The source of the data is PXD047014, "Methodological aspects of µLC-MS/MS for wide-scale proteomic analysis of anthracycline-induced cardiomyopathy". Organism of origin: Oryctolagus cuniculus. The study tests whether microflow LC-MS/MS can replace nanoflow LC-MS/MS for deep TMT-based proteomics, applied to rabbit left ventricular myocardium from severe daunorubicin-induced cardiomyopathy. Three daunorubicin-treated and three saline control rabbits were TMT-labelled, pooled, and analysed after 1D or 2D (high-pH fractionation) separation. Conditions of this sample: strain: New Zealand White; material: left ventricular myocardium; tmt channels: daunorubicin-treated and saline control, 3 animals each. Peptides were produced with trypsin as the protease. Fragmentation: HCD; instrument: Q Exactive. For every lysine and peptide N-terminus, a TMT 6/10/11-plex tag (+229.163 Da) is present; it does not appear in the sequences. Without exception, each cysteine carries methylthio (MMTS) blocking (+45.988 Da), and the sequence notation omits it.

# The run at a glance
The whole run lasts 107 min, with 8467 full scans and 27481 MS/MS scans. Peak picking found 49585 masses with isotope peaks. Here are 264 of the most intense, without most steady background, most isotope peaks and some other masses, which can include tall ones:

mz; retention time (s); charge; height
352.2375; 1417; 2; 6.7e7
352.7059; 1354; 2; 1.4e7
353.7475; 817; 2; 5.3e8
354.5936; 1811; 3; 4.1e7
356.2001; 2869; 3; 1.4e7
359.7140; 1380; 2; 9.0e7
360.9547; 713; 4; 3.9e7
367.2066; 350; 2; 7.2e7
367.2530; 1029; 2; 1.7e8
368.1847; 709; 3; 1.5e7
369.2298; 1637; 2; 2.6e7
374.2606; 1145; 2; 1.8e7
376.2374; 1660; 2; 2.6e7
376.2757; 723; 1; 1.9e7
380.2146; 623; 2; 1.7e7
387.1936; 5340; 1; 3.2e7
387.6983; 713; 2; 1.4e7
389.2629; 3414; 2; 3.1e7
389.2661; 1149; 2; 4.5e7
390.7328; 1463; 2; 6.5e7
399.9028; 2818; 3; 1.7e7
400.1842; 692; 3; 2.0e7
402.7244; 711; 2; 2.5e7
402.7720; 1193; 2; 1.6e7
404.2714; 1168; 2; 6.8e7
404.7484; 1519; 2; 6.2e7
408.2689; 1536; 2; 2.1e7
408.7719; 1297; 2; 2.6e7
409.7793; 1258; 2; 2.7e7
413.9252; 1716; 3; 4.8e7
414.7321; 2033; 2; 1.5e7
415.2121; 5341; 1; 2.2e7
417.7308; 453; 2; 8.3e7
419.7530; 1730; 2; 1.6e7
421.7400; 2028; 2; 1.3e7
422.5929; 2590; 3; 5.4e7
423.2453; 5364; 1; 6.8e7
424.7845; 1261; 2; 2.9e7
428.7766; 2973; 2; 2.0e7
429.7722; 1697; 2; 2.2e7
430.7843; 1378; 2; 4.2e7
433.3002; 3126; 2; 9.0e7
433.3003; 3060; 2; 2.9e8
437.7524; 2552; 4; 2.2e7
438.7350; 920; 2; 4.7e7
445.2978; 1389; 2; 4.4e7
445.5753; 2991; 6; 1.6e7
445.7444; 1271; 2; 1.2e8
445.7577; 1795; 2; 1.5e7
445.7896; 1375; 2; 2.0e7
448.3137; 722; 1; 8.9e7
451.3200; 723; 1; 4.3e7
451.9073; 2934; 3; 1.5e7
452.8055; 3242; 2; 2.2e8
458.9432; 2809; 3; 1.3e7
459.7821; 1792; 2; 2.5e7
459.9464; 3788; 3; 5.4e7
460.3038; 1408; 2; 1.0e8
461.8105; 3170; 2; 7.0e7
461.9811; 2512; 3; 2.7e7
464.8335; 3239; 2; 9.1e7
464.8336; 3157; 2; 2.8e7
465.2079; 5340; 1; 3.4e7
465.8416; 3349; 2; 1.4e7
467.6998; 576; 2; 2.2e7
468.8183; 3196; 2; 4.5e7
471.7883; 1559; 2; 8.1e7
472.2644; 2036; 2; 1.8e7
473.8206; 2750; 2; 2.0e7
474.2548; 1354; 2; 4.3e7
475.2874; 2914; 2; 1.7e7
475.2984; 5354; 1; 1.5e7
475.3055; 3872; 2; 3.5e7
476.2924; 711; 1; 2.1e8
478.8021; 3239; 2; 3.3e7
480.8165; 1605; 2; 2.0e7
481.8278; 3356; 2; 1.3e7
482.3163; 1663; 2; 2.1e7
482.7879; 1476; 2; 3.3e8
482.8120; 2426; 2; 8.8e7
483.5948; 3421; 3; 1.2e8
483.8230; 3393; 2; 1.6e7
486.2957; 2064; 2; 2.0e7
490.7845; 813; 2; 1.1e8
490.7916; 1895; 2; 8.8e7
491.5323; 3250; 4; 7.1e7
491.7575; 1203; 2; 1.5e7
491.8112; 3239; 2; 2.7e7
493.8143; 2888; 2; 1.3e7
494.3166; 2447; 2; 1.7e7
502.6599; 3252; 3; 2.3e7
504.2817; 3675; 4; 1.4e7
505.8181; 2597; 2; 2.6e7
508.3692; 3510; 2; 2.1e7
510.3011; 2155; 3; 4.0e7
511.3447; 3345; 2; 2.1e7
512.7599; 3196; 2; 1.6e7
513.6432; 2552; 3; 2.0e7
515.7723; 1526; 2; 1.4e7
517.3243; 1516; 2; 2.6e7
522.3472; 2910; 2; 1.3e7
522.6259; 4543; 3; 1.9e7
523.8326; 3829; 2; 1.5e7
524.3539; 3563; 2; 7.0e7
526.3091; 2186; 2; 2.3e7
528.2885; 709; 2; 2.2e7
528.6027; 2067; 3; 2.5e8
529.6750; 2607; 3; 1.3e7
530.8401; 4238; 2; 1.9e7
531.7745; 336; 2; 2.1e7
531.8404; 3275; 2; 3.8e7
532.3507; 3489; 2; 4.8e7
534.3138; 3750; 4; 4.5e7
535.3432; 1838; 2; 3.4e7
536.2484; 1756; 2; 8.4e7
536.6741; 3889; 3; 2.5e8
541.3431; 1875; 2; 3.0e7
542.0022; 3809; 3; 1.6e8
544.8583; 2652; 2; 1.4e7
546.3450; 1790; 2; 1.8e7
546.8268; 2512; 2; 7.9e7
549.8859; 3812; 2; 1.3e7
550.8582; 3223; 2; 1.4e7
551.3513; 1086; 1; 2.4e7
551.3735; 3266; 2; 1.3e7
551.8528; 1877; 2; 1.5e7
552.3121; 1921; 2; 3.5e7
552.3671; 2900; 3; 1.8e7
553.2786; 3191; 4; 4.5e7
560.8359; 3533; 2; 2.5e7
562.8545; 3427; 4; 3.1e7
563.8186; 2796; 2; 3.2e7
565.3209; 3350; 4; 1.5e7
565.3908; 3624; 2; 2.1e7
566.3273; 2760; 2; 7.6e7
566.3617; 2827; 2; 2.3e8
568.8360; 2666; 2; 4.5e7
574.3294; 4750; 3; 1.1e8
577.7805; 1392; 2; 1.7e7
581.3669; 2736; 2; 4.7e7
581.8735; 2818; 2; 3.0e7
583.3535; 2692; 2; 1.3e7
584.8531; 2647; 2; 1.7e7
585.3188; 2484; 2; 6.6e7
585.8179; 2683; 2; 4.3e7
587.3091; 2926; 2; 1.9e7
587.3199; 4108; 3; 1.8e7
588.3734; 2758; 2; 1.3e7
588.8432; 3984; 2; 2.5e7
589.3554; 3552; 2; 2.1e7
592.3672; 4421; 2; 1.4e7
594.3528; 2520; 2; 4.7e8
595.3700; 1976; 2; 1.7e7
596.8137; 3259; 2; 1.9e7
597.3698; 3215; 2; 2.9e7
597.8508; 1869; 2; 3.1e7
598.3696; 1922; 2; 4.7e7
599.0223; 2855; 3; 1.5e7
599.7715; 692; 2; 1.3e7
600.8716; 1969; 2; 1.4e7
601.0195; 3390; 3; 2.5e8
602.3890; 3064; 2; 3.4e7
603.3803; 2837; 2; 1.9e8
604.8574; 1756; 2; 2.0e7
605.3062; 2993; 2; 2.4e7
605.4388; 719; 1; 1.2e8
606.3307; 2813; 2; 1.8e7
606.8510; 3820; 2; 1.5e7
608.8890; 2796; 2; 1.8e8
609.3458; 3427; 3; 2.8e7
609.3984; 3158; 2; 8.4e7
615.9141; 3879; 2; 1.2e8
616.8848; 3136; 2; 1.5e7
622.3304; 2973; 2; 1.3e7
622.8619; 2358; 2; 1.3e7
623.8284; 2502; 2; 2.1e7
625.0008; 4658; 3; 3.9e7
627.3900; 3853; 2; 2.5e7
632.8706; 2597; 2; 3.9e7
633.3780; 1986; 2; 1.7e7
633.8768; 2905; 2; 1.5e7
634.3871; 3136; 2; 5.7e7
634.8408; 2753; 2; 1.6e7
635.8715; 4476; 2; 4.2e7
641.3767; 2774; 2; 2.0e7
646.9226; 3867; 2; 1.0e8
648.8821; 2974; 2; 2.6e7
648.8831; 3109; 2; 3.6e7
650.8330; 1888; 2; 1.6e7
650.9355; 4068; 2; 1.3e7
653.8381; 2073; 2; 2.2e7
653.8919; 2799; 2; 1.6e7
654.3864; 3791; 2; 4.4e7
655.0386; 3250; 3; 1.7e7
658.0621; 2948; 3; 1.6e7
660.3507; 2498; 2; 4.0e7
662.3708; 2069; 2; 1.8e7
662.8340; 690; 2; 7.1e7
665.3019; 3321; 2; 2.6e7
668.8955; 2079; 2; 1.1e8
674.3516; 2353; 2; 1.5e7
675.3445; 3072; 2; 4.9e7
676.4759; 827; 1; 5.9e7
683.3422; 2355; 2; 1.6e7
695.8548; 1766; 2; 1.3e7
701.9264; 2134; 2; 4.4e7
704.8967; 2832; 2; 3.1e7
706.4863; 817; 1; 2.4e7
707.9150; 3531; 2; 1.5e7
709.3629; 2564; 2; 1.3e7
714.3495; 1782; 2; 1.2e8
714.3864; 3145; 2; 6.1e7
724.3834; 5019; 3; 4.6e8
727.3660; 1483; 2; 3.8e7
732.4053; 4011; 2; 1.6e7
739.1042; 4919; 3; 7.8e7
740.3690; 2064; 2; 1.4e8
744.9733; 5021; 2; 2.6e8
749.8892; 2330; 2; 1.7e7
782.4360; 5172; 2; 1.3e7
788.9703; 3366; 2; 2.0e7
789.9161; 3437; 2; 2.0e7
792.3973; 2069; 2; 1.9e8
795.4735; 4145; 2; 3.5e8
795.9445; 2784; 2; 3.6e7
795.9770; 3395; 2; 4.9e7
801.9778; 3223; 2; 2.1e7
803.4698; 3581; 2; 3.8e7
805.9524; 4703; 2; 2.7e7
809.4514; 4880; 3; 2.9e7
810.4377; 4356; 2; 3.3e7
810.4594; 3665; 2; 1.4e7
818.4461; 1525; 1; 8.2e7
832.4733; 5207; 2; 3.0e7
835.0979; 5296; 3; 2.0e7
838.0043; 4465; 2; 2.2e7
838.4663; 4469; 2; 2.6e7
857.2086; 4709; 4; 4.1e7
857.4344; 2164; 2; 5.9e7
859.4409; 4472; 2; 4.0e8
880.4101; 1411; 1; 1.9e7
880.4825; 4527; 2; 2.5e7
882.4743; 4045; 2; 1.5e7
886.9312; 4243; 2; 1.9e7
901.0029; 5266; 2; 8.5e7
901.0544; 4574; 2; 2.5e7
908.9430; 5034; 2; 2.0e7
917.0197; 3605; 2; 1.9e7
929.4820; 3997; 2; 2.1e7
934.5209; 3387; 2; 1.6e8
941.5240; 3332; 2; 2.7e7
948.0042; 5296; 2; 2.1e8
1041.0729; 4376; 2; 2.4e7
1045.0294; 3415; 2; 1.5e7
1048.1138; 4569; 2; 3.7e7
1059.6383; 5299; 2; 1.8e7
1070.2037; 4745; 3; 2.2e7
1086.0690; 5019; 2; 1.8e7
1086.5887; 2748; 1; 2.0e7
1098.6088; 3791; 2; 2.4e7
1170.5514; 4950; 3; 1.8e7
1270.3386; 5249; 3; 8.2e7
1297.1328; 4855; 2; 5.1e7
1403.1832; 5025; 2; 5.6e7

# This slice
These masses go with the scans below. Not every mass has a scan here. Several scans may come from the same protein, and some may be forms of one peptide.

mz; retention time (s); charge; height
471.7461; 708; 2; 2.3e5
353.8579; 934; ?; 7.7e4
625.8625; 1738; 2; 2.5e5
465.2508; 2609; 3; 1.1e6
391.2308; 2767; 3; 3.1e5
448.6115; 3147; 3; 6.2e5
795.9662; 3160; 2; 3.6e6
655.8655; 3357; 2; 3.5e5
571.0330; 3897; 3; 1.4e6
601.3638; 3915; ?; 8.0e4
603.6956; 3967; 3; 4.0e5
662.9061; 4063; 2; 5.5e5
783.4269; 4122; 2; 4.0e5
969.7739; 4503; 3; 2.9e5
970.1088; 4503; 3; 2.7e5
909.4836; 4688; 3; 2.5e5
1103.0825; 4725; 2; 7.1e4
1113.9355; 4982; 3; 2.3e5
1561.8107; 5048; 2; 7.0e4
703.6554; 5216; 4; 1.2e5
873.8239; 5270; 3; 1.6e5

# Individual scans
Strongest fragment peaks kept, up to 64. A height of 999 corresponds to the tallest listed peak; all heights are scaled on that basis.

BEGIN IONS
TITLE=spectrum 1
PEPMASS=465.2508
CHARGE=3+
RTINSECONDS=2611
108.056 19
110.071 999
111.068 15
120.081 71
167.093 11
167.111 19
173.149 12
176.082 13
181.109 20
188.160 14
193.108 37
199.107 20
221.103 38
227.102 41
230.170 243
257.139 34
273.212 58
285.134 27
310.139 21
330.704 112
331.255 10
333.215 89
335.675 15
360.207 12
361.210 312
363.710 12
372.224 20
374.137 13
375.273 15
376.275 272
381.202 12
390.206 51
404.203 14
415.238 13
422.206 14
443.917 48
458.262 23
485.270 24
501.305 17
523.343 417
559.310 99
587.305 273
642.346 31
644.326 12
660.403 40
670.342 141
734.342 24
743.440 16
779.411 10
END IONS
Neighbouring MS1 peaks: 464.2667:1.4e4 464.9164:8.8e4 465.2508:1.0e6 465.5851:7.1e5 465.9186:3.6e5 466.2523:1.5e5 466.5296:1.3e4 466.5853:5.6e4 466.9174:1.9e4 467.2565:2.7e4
Leading candidate: MPEM[+15.9949]HFK - confident, 99%
Source protein: AHNAK nucleoprotein (G1U7K4)
Matched peaks: 376.275: y1; 523.343: y2; 660.403: y3; 330.704: y3(2+); 361.210: b1; 458.262: b2; 587.305: b3; 734.342: b4; 743.440: y4-CH4SO; 670.342: b4-CH4SO; 333.215: a1; 559.310: a3; 443.917: prec-CH4SO(3+); 199.107: internal PE-CO; 227.102: internal PE; 257.139: internal HF-CO; 285.134: internal HF; 374.137: internal PEM[+15.9949]; 110.071: H immonium; 120.081: F immonium; 230.170: cleaved tag

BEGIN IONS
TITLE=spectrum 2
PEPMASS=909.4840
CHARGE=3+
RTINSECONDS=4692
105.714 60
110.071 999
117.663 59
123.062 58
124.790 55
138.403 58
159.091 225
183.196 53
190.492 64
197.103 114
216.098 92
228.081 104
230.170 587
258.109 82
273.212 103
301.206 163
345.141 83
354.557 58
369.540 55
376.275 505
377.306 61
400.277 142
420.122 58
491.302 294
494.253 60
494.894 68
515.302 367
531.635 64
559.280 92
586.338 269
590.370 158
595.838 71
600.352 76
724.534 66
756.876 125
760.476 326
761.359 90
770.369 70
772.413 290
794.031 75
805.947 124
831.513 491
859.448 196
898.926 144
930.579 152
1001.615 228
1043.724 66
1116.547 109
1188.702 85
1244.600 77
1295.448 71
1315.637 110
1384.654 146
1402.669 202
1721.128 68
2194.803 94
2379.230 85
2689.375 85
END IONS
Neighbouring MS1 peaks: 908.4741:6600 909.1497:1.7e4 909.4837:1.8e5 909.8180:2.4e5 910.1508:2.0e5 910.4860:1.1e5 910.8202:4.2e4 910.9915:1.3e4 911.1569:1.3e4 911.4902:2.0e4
Leading candidate: AVDAWSQEAGASHWAVAGLVDK - confident, 99%
Source protein: Galectin-3-binding protein (LGALS3BP, G1TFU9)
Matched peaks: 376.275: y1; 491.302: y2; 590.370: y3; 760.476: y5; 831.513: y6; 930.579: y7; 1001.615: y8; 805.947: y14(2+); 301.206: b1; 400.277: b2; 515.302: b3; 586.338: b4; 772.413: b5; 859.448: b6; 1116.547: b8; 1244.600: b10; 1315.637: b11; 1402.669: b12; 770.369: b13(2+); 898.926: b15(2+); 1384.654: b12-H2O; 761.359: b13-H2O(2+); 273.212: a1; 216.098: internal SQ; 258.109: internal QE; 345.141: internal SQE; 494.253: internal HWAV; 110.071: H immonium; 159.091: W immonium; 230.170: cleaved tag

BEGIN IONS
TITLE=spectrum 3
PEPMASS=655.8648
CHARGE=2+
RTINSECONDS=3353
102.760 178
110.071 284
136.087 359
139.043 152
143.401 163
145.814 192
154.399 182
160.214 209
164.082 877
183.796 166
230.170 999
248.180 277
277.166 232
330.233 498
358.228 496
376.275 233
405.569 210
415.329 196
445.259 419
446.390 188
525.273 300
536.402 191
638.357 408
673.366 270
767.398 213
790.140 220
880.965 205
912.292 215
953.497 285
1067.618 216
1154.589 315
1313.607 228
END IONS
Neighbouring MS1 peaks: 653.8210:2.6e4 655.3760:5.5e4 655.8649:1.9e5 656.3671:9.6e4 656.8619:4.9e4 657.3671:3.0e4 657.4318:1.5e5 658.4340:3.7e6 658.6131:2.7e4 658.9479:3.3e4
Leading candidate: QSVELCK - confident, 99%
Source protein: Clathrin heavy chain (CLTC, A0A5F9DCD4)
Matched peaks: 376.275: y1; 525.273: y2; 638.357: y3; 767.398: y4; 953.497: y6; 358.228: b1; 445.259: b2; 673.366: b4; 330.233: a1; 230.170: cleaved tag

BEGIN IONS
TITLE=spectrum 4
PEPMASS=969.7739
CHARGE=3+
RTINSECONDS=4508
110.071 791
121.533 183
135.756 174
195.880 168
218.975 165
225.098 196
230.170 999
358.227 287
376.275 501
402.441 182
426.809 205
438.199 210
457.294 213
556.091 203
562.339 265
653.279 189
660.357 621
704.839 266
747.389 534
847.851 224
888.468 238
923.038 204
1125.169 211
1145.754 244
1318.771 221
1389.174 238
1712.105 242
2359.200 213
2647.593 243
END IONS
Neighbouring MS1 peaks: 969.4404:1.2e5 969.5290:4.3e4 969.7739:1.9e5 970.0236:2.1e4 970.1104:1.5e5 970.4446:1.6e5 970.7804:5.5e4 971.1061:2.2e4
Leading candidate: MLADSPPQDHSCCAGALYYGEK at M+1 - fairly confident, 90%
Source protein: Inter-alpha-trypsin inhibitor heavy chain 2 (ITIH2, A0A5F9DNT2)
Matched peaks: 376.275: y1; 562.339: y3; 888.468: y5; 660.357: b4; 747.389: b5; 704.839: b11(2+); 438.199: internal PPQD; 110.071: H immonium; 230.170: cleaved tag

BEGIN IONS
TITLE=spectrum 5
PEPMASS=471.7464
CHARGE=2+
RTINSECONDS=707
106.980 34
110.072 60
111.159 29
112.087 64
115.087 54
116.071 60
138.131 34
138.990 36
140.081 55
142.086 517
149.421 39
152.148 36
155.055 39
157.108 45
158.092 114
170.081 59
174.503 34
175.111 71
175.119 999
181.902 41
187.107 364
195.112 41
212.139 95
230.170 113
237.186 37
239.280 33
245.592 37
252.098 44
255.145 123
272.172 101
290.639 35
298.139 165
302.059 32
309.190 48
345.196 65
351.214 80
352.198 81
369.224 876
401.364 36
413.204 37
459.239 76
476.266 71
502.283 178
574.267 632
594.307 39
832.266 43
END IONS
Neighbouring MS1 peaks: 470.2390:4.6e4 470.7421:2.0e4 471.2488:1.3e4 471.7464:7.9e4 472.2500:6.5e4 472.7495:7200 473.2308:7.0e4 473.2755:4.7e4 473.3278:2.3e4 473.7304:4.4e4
Leading candidate: DGGDPPR - fairly confident, 90%
Source protein: Protocadherin 7 (PCDH7, A0A5F9C914)
Matched peaks: 175.119: y1; 272.172: y2; 369.224: y3; 345.196: b1; 459.239: b3; 574.267: b4; 157.108: y1-H2O; 158.092: y1-NH3; 255.145: y2-NH3; 351.214: y3-H2O; 352.198: y3-NH3; 195.112: internal PP; 112.087: R-NH3 immonium; 230.170: cleaved tag

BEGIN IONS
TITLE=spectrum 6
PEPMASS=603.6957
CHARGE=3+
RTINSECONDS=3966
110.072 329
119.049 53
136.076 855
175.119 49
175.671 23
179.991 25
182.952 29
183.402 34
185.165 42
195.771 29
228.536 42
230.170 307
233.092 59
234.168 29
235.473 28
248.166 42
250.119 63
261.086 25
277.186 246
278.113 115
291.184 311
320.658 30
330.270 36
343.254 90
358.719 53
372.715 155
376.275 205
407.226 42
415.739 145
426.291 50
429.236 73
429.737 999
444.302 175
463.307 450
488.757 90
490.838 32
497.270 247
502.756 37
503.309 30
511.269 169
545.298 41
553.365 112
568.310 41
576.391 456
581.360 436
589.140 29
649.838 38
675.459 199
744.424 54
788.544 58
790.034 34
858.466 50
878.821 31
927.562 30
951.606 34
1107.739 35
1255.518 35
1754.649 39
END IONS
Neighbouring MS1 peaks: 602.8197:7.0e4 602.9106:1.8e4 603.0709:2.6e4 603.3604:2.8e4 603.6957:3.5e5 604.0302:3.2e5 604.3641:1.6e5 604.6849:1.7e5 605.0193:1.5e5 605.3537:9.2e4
Leading candidate: ITHYNYLVLSK - confident, 99%
Source protein: Complement C5 (C5, G1SPF9)
Matched peaks: 376.275: y1; 463.307: y2; 576.391: y3; 675.459: y4; 788.544: y5; 951.606: y6; 343.254: b1; 444.302: b2; 581.360: b3; 291.184: b3(2+); 744.424: b4; 372.715: b4(2+); 858.466: b5; 429.737: b5(2+); 511.269: b6(2+); 426.291: b2-H2O; 502.756: b6-NH3(2+); 553.365: a3; 250.119: internal YN-CO; 278.113: internal YN; 110.072: H immonium; 136.076: Y immonium; 230.170: cleaved tag

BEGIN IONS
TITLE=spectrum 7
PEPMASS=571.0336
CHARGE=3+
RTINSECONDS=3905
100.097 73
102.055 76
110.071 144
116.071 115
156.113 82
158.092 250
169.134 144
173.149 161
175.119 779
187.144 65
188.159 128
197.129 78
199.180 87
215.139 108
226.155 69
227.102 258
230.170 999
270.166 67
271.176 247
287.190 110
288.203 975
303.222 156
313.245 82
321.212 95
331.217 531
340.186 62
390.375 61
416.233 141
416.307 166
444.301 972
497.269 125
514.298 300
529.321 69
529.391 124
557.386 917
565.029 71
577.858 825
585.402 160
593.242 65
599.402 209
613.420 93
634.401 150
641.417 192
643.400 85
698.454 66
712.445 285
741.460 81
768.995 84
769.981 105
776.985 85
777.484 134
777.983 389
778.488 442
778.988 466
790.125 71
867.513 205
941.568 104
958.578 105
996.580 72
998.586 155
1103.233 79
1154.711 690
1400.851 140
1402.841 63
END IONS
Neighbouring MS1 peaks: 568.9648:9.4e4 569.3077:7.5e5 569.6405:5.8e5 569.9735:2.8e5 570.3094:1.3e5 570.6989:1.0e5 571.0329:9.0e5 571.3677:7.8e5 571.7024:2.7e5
Leading candidate: TLLPVSKPEIR - confident, 99%
Source protein: Complement C5 (C5, G1SPF9)
Matched peaks: 175.119: y1; 288.203: y2; 514.298: y4; 1154.711: y8; 577.858: y8(2+); 634.401: y9(2+); 331.217: b1; 444.301: b2; 557.386: b3; 599.402: b7(2+); 712.445: b9(2+); 768.995: b10(2+); 158.092: y1-NH3; 271.176: y2-NH3; 497.269: y4-NH3; 941.568: y6-NH3; 303.222: a1; 416.307: a2; 529.391: a3; 565.029: prec-H2O(3+); 169.134: internal PV-CO; 197.129: internal PV; 227.102: internal PE; 340.186: internal PEI; 641.417: internal PVSK; 867.513: internal PVSKPE; 102.055: E immonium; 230.170: cleaved tag

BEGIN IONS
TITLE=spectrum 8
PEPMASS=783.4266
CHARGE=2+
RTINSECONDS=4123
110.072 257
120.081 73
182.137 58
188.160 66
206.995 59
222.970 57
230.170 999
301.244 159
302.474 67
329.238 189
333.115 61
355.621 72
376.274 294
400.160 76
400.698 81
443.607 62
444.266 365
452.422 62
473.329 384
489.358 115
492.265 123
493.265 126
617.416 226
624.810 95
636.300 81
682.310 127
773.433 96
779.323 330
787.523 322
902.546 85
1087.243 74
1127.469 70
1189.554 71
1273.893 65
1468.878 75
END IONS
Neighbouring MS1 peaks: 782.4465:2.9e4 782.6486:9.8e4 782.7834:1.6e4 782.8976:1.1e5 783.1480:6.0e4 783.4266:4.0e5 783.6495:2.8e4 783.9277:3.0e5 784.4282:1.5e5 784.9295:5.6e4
Leading candidate: VDCAN[+0.9840]GIGALK - fairly confident, 90%
Source protein: Phosphoacetylglucosamine mutase (PGM3, G1T004)
Matched peaks: 376.274: y1; 489.358: y2; 617.416: y4; 787.523: y6; 902.546: y7; 329.238: b1; 444.266: b2; 779.323: b5; 301.244: a1; 230.170: cleaved tag

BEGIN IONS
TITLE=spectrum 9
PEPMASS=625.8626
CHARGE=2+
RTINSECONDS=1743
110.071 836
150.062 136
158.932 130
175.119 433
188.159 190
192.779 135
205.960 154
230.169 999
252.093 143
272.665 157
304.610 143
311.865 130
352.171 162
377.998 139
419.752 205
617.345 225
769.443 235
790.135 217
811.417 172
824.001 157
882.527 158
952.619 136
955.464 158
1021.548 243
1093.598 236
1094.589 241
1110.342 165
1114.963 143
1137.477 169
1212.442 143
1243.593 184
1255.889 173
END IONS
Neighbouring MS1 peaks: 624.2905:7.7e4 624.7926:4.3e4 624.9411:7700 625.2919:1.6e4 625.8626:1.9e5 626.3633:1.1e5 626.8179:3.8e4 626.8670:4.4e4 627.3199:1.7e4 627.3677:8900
Leading candidate: no peptide assigned

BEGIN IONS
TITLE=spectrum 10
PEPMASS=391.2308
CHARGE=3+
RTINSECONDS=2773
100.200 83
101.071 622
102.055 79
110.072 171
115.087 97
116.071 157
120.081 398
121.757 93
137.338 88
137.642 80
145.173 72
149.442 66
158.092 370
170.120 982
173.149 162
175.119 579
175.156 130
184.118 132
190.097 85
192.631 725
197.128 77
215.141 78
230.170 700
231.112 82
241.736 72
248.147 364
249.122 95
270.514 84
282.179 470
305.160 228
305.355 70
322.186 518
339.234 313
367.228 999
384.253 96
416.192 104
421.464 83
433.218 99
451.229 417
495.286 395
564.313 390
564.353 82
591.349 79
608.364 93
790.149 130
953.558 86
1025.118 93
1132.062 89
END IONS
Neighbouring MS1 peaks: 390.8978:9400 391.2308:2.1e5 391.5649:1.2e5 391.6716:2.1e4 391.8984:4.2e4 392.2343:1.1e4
Leading candidate: HQLIEFR - fairly confident, 90%
Source protein: a variant or close relative of Clathrin heavy chain (CLTC, A0A5F9DCD4)
Matched peaks: 175.119: y1; 322.186: y2; 451.229: y3; 564.313: y4; 367.228: b1; 184.118: b1(2+); 495.286: b2; 248.147: b2(2+); 608.364: b3; 158.092: y1-NH3; 305.160: y2-NH3; 433.218: y3-H2O; 591.349: b3-NH3; 339.234: a1; 101.071: Q immonium; 102.055: E immonium; 110.072: H immonium; 120.081: F immonium; 230.170: cleaved tag

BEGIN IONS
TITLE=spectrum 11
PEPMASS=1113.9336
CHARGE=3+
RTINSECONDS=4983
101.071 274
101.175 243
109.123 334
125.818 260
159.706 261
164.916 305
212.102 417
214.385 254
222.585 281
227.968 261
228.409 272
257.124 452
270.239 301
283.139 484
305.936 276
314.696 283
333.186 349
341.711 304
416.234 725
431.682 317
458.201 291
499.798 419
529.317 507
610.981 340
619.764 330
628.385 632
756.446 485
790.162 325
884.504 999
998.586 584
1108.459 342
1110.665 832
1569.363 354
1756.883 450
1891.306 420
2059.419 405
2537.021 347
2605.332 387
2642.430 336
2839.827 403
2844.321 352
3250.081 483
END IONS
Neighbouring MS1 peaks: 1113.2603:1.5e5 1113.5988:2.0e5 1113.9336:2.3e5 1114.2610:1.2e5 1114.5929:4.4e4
Leading candidate: ADIVQQLLQQGASPNAATTSGYTPLHLSAR at M+2 - fairly confident, 90%
Source protein: Ankyrin 3 (ANK3, G1SJX5)
Matched peaks: 333.186: y3; 1756.883: y17; 416.234: b2; 529.317: b3; 628.385: b4; 756.446: b5; 884.504: b6; 1110.665: b8; 257.124: internal QGA; 283.139: internal PNA; 101.071: Q immonium

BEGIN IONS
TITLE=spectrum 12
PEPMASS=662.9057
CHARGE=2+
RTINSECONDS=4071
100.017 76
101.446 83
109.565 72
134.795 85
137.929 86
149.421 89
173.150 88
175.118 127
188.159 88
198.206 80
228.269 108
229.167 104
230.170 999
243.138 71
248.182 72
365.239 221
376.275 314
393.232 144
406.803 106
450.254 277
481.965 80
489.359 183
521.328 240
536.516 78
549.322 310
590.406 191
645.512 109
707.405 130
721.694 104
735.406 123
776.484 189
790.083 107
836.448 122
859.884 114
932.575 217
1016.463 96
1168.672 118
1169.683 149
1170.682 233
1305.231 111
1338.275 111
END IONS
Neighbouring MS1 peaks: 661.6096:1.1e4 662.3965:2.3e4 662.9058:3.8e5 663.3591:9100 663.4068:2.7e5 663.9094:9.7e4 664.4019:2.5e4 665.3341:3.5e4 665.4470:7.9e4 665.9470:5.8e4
Leading candidate: YGVWTIK - confident, 99%
Source protein: Complement C5 (C5, G1SPF9)
Matched peaks: 376.275: y1; 489.359: y2; 590.406: y3; 776.484: y4; 932.575: y6; 393.232: b1; 450.254: b2; 549.322: b3; 735.406: b4; 836.448: b5; 365.239: a1; 521.328: a3; 707.405: a4; 230.170: cleaved tag

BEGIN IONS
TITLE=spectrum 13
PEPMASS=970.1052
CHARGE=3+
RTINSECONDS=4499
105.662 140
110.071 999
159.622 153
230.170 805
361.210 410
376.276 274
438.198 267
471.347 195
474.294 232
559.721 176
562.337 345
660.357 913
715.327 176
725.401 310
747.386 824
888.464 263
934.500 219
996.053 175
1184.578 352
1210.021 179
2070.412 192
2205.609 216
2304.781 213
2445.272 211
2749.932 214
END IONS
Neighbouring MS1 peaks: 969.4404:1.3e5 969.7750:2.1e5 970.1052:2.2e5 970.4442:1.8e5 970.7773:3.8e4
Leading candidate: MLADSPPQDHSCCAGALYYGEK at M+2 - fairly confident, 90%
Source protein: Inter-alpha-trypsin inhibitor heavy chain 2 (ITIH2, A0A5F9DNT2)
Matched peaks: 376.276: y1; 562.337: y3; 725.401: y4; 888.464: y5; 361.210: b1; 474.294: b2; 660.357: b4; 747.386: b5; 1184.578: b9; 438.198: internal PPQD; 110.071: H immonium; 230.170: cleaved tag

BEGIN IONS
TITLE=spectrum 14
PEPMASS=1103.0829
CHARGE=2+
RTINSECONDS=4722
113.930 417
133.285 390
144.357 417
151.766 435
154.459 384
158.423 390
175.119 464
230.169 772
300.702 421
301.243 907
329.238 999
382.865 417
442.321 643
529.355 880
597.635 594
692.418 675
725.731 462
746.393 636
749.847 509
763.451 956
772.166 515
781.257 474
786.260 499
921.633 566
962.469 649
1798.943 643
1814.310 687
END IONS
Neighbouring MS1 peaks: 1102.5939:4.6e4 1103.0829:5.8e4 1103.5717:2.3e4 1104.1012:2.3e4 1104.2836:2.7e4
Leading candidate: VLSYAPGPLDTDMQQLAR at M+1 - fairly confident, 90%
Source protein: Sepiapterin reductase (SPR, G1SE67)
Matched peaks: 175.119: y1; 746.393: y6; 962.469: y8; 329.238: b1; 442.321: b2; 529.355: b3; 692.418: b4; 763.451: b5; 301.243: a1; 230.169: cleaved tag

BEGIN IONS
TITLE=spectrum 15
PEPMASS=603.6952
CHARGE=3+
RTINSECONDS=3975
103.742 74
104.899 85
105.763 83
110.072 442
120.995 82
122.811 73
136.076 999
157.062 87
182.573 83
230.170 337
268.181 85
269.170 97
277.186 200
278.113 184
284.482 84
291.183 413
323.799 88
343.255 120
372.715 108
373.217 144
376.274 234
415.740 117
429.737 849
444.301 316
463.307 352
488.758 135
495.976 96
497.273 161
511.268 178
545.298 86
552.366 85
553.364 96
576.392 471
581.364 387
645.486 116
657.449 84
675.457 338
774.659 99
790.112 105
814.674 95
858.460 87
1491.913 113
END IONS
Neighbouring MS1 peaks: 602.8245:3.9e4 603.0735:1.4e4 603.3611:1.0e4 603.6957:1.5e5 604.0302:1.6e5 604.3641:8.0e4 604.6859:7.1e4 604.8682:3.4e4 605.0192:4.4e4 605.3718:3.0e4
Same precursor as scan 6 and at about the same time. Recurring here: that scan's b4(2+), b5, b5(2+), b6(2+), y1, y2, y3 and y4.
Leading candidate: ITHYNYLVLSK - confident, 99%
Source protein: Complement C5 (C5, G1SPF9)
Matched peaks: 376.274: y1; 463.307: y2; 576.392: y3; 675.457: y4; 343.255: b1; 444.301: b2; 581.364: b3; 291.183: b3(2+); 372.715: b4(2+); 858.460: b5; 429.737: b5(2+); 511.268: b6(2+); 657.449: y4-H2O; 553.364: a3; 278.113: internal YN; 110.072: H immonium; 136.076: Y immonium; 230.170: cleaved tag

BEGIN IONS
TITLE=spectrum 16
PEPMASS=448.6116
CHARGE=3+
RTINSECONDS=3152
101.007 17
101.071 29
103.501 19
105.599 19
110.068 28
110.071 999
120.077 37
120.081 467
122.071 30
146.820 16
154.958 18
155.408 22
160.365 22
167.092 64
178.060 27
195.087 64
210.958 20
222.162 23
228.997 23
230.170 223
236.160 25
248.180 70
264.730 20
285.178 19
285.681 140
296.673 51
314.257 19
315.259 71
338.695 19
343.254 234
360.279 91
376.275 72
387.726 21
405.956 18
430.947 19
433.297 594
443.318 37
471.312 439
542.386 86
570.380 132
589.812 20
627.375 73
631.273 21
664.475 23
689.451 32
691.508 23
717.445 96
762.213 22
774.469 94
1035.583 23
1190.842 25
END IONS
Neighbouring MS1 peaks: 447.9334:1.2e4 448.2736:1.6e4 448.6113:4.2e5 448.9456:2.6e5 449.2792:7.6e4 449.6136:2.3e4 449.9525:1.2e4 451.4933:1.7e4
Leading candidate: LQVFGHGK - confident, 99%
Source protein: Solute carrier family 12 member 7 (SLC12A7, Q7YRU6)
Matched peaks: 376.275: y1; 433.297: y2; 285.681: y3(2+); 627.375: y4; 387.726: y5(2+); 343.254: b1; 471.312: b2; 570.380: b3; 717.445: b4; 774.469: b5; 315.259: a1; 443.318: a2; 542.386: a3; 689.451: a4; 167.092: internal GH-CO; 195.087: internal GH; 101.071: Q immonium; 110.071: H immonium; 120.081: F immonium; 230.170: cleaved tag

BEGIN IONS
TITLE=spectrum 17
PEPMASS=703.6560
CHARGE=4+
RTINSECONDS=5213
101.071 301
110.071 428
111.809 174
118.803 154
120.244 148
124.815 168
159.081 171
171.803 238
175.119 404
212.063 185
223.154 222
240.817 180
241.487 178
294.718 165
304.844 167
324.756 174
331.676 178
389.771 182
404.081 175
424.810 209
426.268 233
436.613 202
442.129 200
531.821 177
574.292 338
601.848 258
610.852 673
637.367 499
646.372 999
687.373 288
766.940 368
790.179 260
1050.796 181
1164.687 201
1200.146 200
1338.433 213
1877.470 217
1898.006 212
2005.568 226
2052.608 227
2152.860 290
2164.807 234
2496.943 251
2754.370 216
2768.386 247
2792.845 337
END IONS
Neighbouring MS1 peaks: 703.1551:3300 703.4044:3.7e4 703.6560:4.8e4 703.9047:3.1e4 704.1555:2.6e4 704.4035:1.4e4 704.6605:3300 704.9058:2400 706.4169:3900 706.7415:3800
Leading candidate: KFDVNASAIQVLIEHIGNLDR at M+1 - fairly confident, 90%
Source protein: a variant or close relative of Clathrin heavy chain (CLTC, A0A5F9DCD4)
Matched peaks: 175.119: y1; 574.292: y5; 687.373: y6; 531.821: b5(2+); 610.852: b7(2+); 646.372: b8(2+); 766.940: b10(2+); 601.848: b7-H2O(2+); 637.367: b8-H2O(2+); 101.071: Q immonium; 110.071: H immonium

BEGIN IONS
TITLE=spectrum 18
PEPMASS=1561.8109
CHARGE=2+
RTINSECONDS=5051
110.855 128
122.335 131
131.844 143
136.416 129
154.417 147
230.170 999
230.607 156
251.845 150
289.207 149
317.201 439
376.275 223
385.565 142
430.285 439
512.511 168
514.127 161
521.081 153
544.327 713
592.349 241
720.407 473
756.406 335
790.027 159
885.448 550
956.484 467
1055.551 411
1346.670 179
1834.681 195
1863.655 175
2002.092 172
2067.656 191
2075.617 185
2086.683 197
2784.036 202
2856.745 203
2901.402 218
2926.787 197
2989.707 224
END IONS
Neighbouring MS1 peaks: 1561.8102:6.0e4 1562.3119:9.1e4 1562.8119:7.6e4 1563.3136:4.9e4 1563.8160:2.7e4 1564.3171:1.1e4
Leading candidate: SINPDEAVAYGAAVQAAILM[+15.9949]GDQSEK - fairly confident, 90%
Source protein: Uncharacterized protein (G1TRC0)
Matched peaks: 376.275: y1; 592.349: y3; 720.407: y4; 317.201: b1; 430.285: b2; 544.327: b3; 756.406: b5; 885.448: b6; 956.484: b7; 1055.551: b8; 1346.670: b11; 289.207: a1; 230.170: cleaved tag

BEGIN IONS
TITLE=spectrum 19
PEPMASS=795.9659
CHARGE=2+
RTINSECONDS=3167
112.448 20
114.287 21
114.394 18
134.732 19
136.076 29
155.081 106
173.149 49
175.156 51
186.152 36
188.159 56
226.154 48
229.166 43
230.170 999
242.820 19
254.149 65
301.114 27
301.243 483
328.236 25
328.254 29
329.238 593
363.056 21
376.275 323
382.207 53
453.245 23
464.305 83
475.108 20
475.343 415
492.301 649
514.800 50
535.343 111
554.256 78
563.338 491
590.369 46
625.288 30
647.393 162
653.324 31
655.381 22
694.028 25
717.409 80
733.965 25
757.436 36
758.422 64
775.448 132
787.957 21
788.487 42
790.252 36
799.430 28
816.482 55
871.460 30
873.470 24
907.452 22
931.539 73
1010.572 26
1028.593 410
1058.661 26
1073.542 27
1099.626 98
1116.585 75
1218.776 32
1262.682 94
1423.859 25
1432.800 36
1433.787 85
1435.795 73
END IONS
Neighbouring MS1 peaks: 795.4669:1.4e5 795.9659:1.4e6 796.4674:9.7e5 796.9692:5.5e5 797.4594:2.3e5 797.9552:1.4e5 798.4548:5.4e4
Leading candidate: VYAPGVQGDVK - confident, 99%
Source protein: AHNAK nucleoprotein (G1U7K4)
Matched peaks: 376.275: y1; 475.343: y2; 590.369: y3; 647.393: y4; 775.448: y5; 931.539: y7; 1028.593: y8; 514.800: y8(2+); 1099.626: y9; 1262.682: y10; 329.238: b1; 492.301: b2; 563.338: b3; 717.409: b5; 816.482: b6; 1116.585: b9; 757.436: y5-H2O; 758.422: y5-NH3; 1010.572: y8-H2O; 301.243: a1; 464.305: a2; 535.343: a3; 788.487: a6; 155.081: internal PG; 254.149: internal PGV; 301.114: internal QGD; 382.207: internal PGVQ; 554.256: internal PGVQGD; 136.076: Y immonium; 230.170: cleaved tag

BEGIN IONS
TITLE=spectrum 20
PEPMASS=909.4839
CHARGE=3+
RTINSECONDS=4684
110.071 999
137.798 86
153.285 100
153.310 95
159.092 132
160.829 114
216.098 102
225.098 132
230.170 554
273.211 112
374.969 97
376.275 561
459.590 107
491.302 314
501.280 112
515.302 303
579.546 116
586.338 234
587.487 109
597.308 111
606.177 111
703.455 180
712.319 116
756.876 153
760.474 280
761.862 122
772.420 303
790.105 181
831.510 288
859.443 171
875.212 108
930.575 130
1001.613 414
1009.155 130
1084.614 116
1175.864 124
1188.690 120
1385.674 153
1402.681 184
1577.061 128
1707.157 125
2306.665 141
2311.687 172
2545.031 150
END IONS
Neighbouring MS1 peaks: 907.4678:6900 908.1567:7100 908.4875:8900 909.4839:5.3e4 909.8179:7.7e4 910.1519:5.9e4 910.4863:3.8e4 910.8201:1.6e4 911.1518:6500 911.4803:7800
The same precursor as scan 2 and at about the same time. The peaks in common include that scan's b6, b12, y1, y2, y5, y6, y7 and y8.
Leading candidate: AVDAWSQEAGASHWAVAGLVDK - confident, 99%
Source protein: Galectin-3-binding protein (LGALS3BP, G1TFU9)
Matched peaks: 376.275: y1; 491.302: y2; 703.455: y4; 760.474: y5; 831.510: y6; 930.575: y7; 1001.613: y8; 515.302: b3; 586.338: b4; 772.420: b5; 859.443: b6; 1402.681: b12; 761.862: b13-NH3(2+); 273.211: a1; 216.098: internal SQ; 225.098: internal SH; 110.071: H immonium; 159.092: W immonium; 230.170: cleaved tag

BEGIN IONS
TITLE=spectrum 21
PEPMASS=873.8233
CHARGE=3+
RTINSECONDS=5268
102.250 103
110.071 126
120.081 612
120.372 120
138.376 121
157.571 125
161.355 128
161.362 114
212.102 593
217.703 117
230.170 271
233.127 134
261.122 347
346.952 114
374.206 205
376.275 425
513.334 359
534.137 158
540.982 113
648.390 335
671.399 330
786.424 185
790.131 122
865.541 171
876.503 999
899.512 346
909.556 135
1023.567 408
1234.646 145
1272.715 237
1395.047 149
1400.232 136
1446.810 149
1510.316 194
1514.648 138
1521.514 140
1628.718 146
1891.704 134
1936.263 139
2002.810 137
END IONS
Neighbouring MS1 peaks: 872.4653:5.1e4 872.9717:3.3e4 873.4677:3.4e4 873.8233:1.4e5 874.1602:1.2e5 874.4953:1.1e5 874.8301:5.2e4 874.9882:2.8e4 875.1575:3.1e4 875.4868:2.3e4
Leading candidate: FTLGLDFPNLPYLIDGTHK - confident, 99%
Source protein: Glutathione S-transferase (GSTM3, G1T0R9)
Matched peaks: 376.275: y1; 513.334: y2; 671.399: y4; 786.424: y5; 899.512: y6; 1272.715: y9; 648.390: b4; 876.503: b6; 1023.567: b7; 1234.646: b9; 212.102: internal PN; 233.127: internal PY-CO; 261.122: internal PY; 374.206: internal LPY; 110.071: H immonium; 120.081: F immonium; 230.170: cleaved tag

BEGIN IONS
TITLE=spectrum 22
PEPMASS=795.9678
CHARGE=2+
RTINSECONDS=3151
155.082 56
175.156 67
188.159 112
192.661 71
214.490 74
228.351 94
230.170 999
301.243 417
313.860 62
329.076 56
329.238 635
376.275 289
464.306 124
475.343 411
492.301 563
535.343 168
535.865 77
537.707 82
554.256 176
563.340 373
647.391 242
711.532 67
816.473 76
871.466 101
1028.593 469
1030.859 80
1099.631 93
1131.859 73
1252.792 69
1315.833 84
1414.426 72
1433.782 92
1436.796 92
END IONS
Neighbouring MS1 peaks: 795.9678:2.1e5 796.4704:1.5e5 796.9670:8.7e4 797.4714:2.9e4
The same precursor as scan 19 and at about the same time. Recurring here: scan 19's b2, b3, b6, y1, y2, y4, y8 and y9.
Leading candidate: VYAPGVQGDVK - confident, 99%
Source protein: AHNAK nucleoprotein (G1U7K4)
Matched peaks: 376.275: y1; 475.343: y2; 647.391: y4; 1028.593: y8; 1099.631: y9; 329.238: b1; 492.301: b2; 563.340: b3; 816.473: b6; 301.243: a1; 464.306: a2; 535.343: a3; 155.082: internal PG; 554.256: internal PGVQGD; 230.170: cleaved tag

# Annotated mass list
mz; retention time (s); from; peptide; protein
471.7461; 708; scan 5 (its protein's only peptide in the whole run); DGGDPPR; PCDH7 (rests on one peptide)
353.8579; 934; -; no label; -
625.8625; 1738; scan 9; no label; -
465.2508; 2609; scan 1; MPEM[+15.9949]HFK; AHNAK nucleoprotein (G1U7K4)
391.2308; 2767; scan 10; HQLIEFR; a variant or close relative of CLTC
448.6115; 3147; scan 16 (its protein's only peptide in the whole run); LQVFGHGK; SLC12A7 (rests on one peptide)
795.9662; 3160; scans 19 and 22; VYAPGVQGDVK; AHNAK nucleoprotein (G1U7K4)
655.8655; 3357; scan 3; QSVELCK; CLTC
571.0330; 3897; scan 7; TLLPVSKPEIR; Complement C5 (G1SPF9)
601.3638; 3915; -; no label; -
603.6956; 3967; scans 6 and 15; ITHYNYLVLSK; Complement C5 (G1SPF9)
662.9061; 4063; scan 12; YGVWTIK; Complement C5 (G1SPF9)
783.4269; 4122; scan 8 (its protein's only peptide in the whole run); VDCAN[+0.9840]GIGALK; PGM3 (rests on one peptide)
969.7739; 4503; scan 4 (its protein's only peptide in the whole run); MLADSPPQDHSCCAGALYYGEK at M+1; ITIH2 (rests on one peptide)
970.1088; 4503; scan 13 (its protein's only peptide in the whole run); MLADSPPQDHSCCAGALYYGEK at M+2; ITIH2 (rests on one peptide)
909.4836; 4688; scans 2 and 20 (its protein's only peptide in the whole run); AVDAWSQEAGASHWAVAGLVDK; LGALS3BP (rests on one peptide)
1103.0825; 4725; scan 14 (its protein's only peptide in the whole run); VLSYAPGPLDTDMQQLAR at M+1; SPR (rests on one peptide)
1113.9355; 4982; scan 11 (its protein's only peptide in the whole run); ADIVQQLLQQGASPNAATTSGYTPLHLSAR at M+2; ANK3 (rests on one peptide)
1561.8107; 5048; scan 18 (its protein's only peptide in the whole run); SINPDEAVAYGAAVQAAILM[+15.9949]GDQSEK; Uncharacterized protein (G1TRC0) (rests on one peptide)
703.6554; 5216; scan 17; KFDVNASAIQVLIEHIGNLDR at M+1; a variant or close relative of CLTC
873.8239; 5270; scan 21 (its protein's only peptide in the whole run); FTLGLDFPNLPYLIDGTHK; GSTM3 (rests on one peptide)

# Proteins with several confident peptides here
- Scans 1, 19 and 22: 2 peptides of AHNAK nucleoprotein (G1U7K4). These scans cover residues 296-306 and 758-764 of its 2159 residues.
- Scans 3, 10 and 17: 3 peptides of Clathrin heavy chain (CLTC, A0A5F9DCD4) or of its close relatives.
- Scans 6, 7, 12 and 15: 3 peptides of Complement C5 (C5, G1SPF9). These scans cover residues 196-202, 496-506 and 756-766 of its 1678 residues.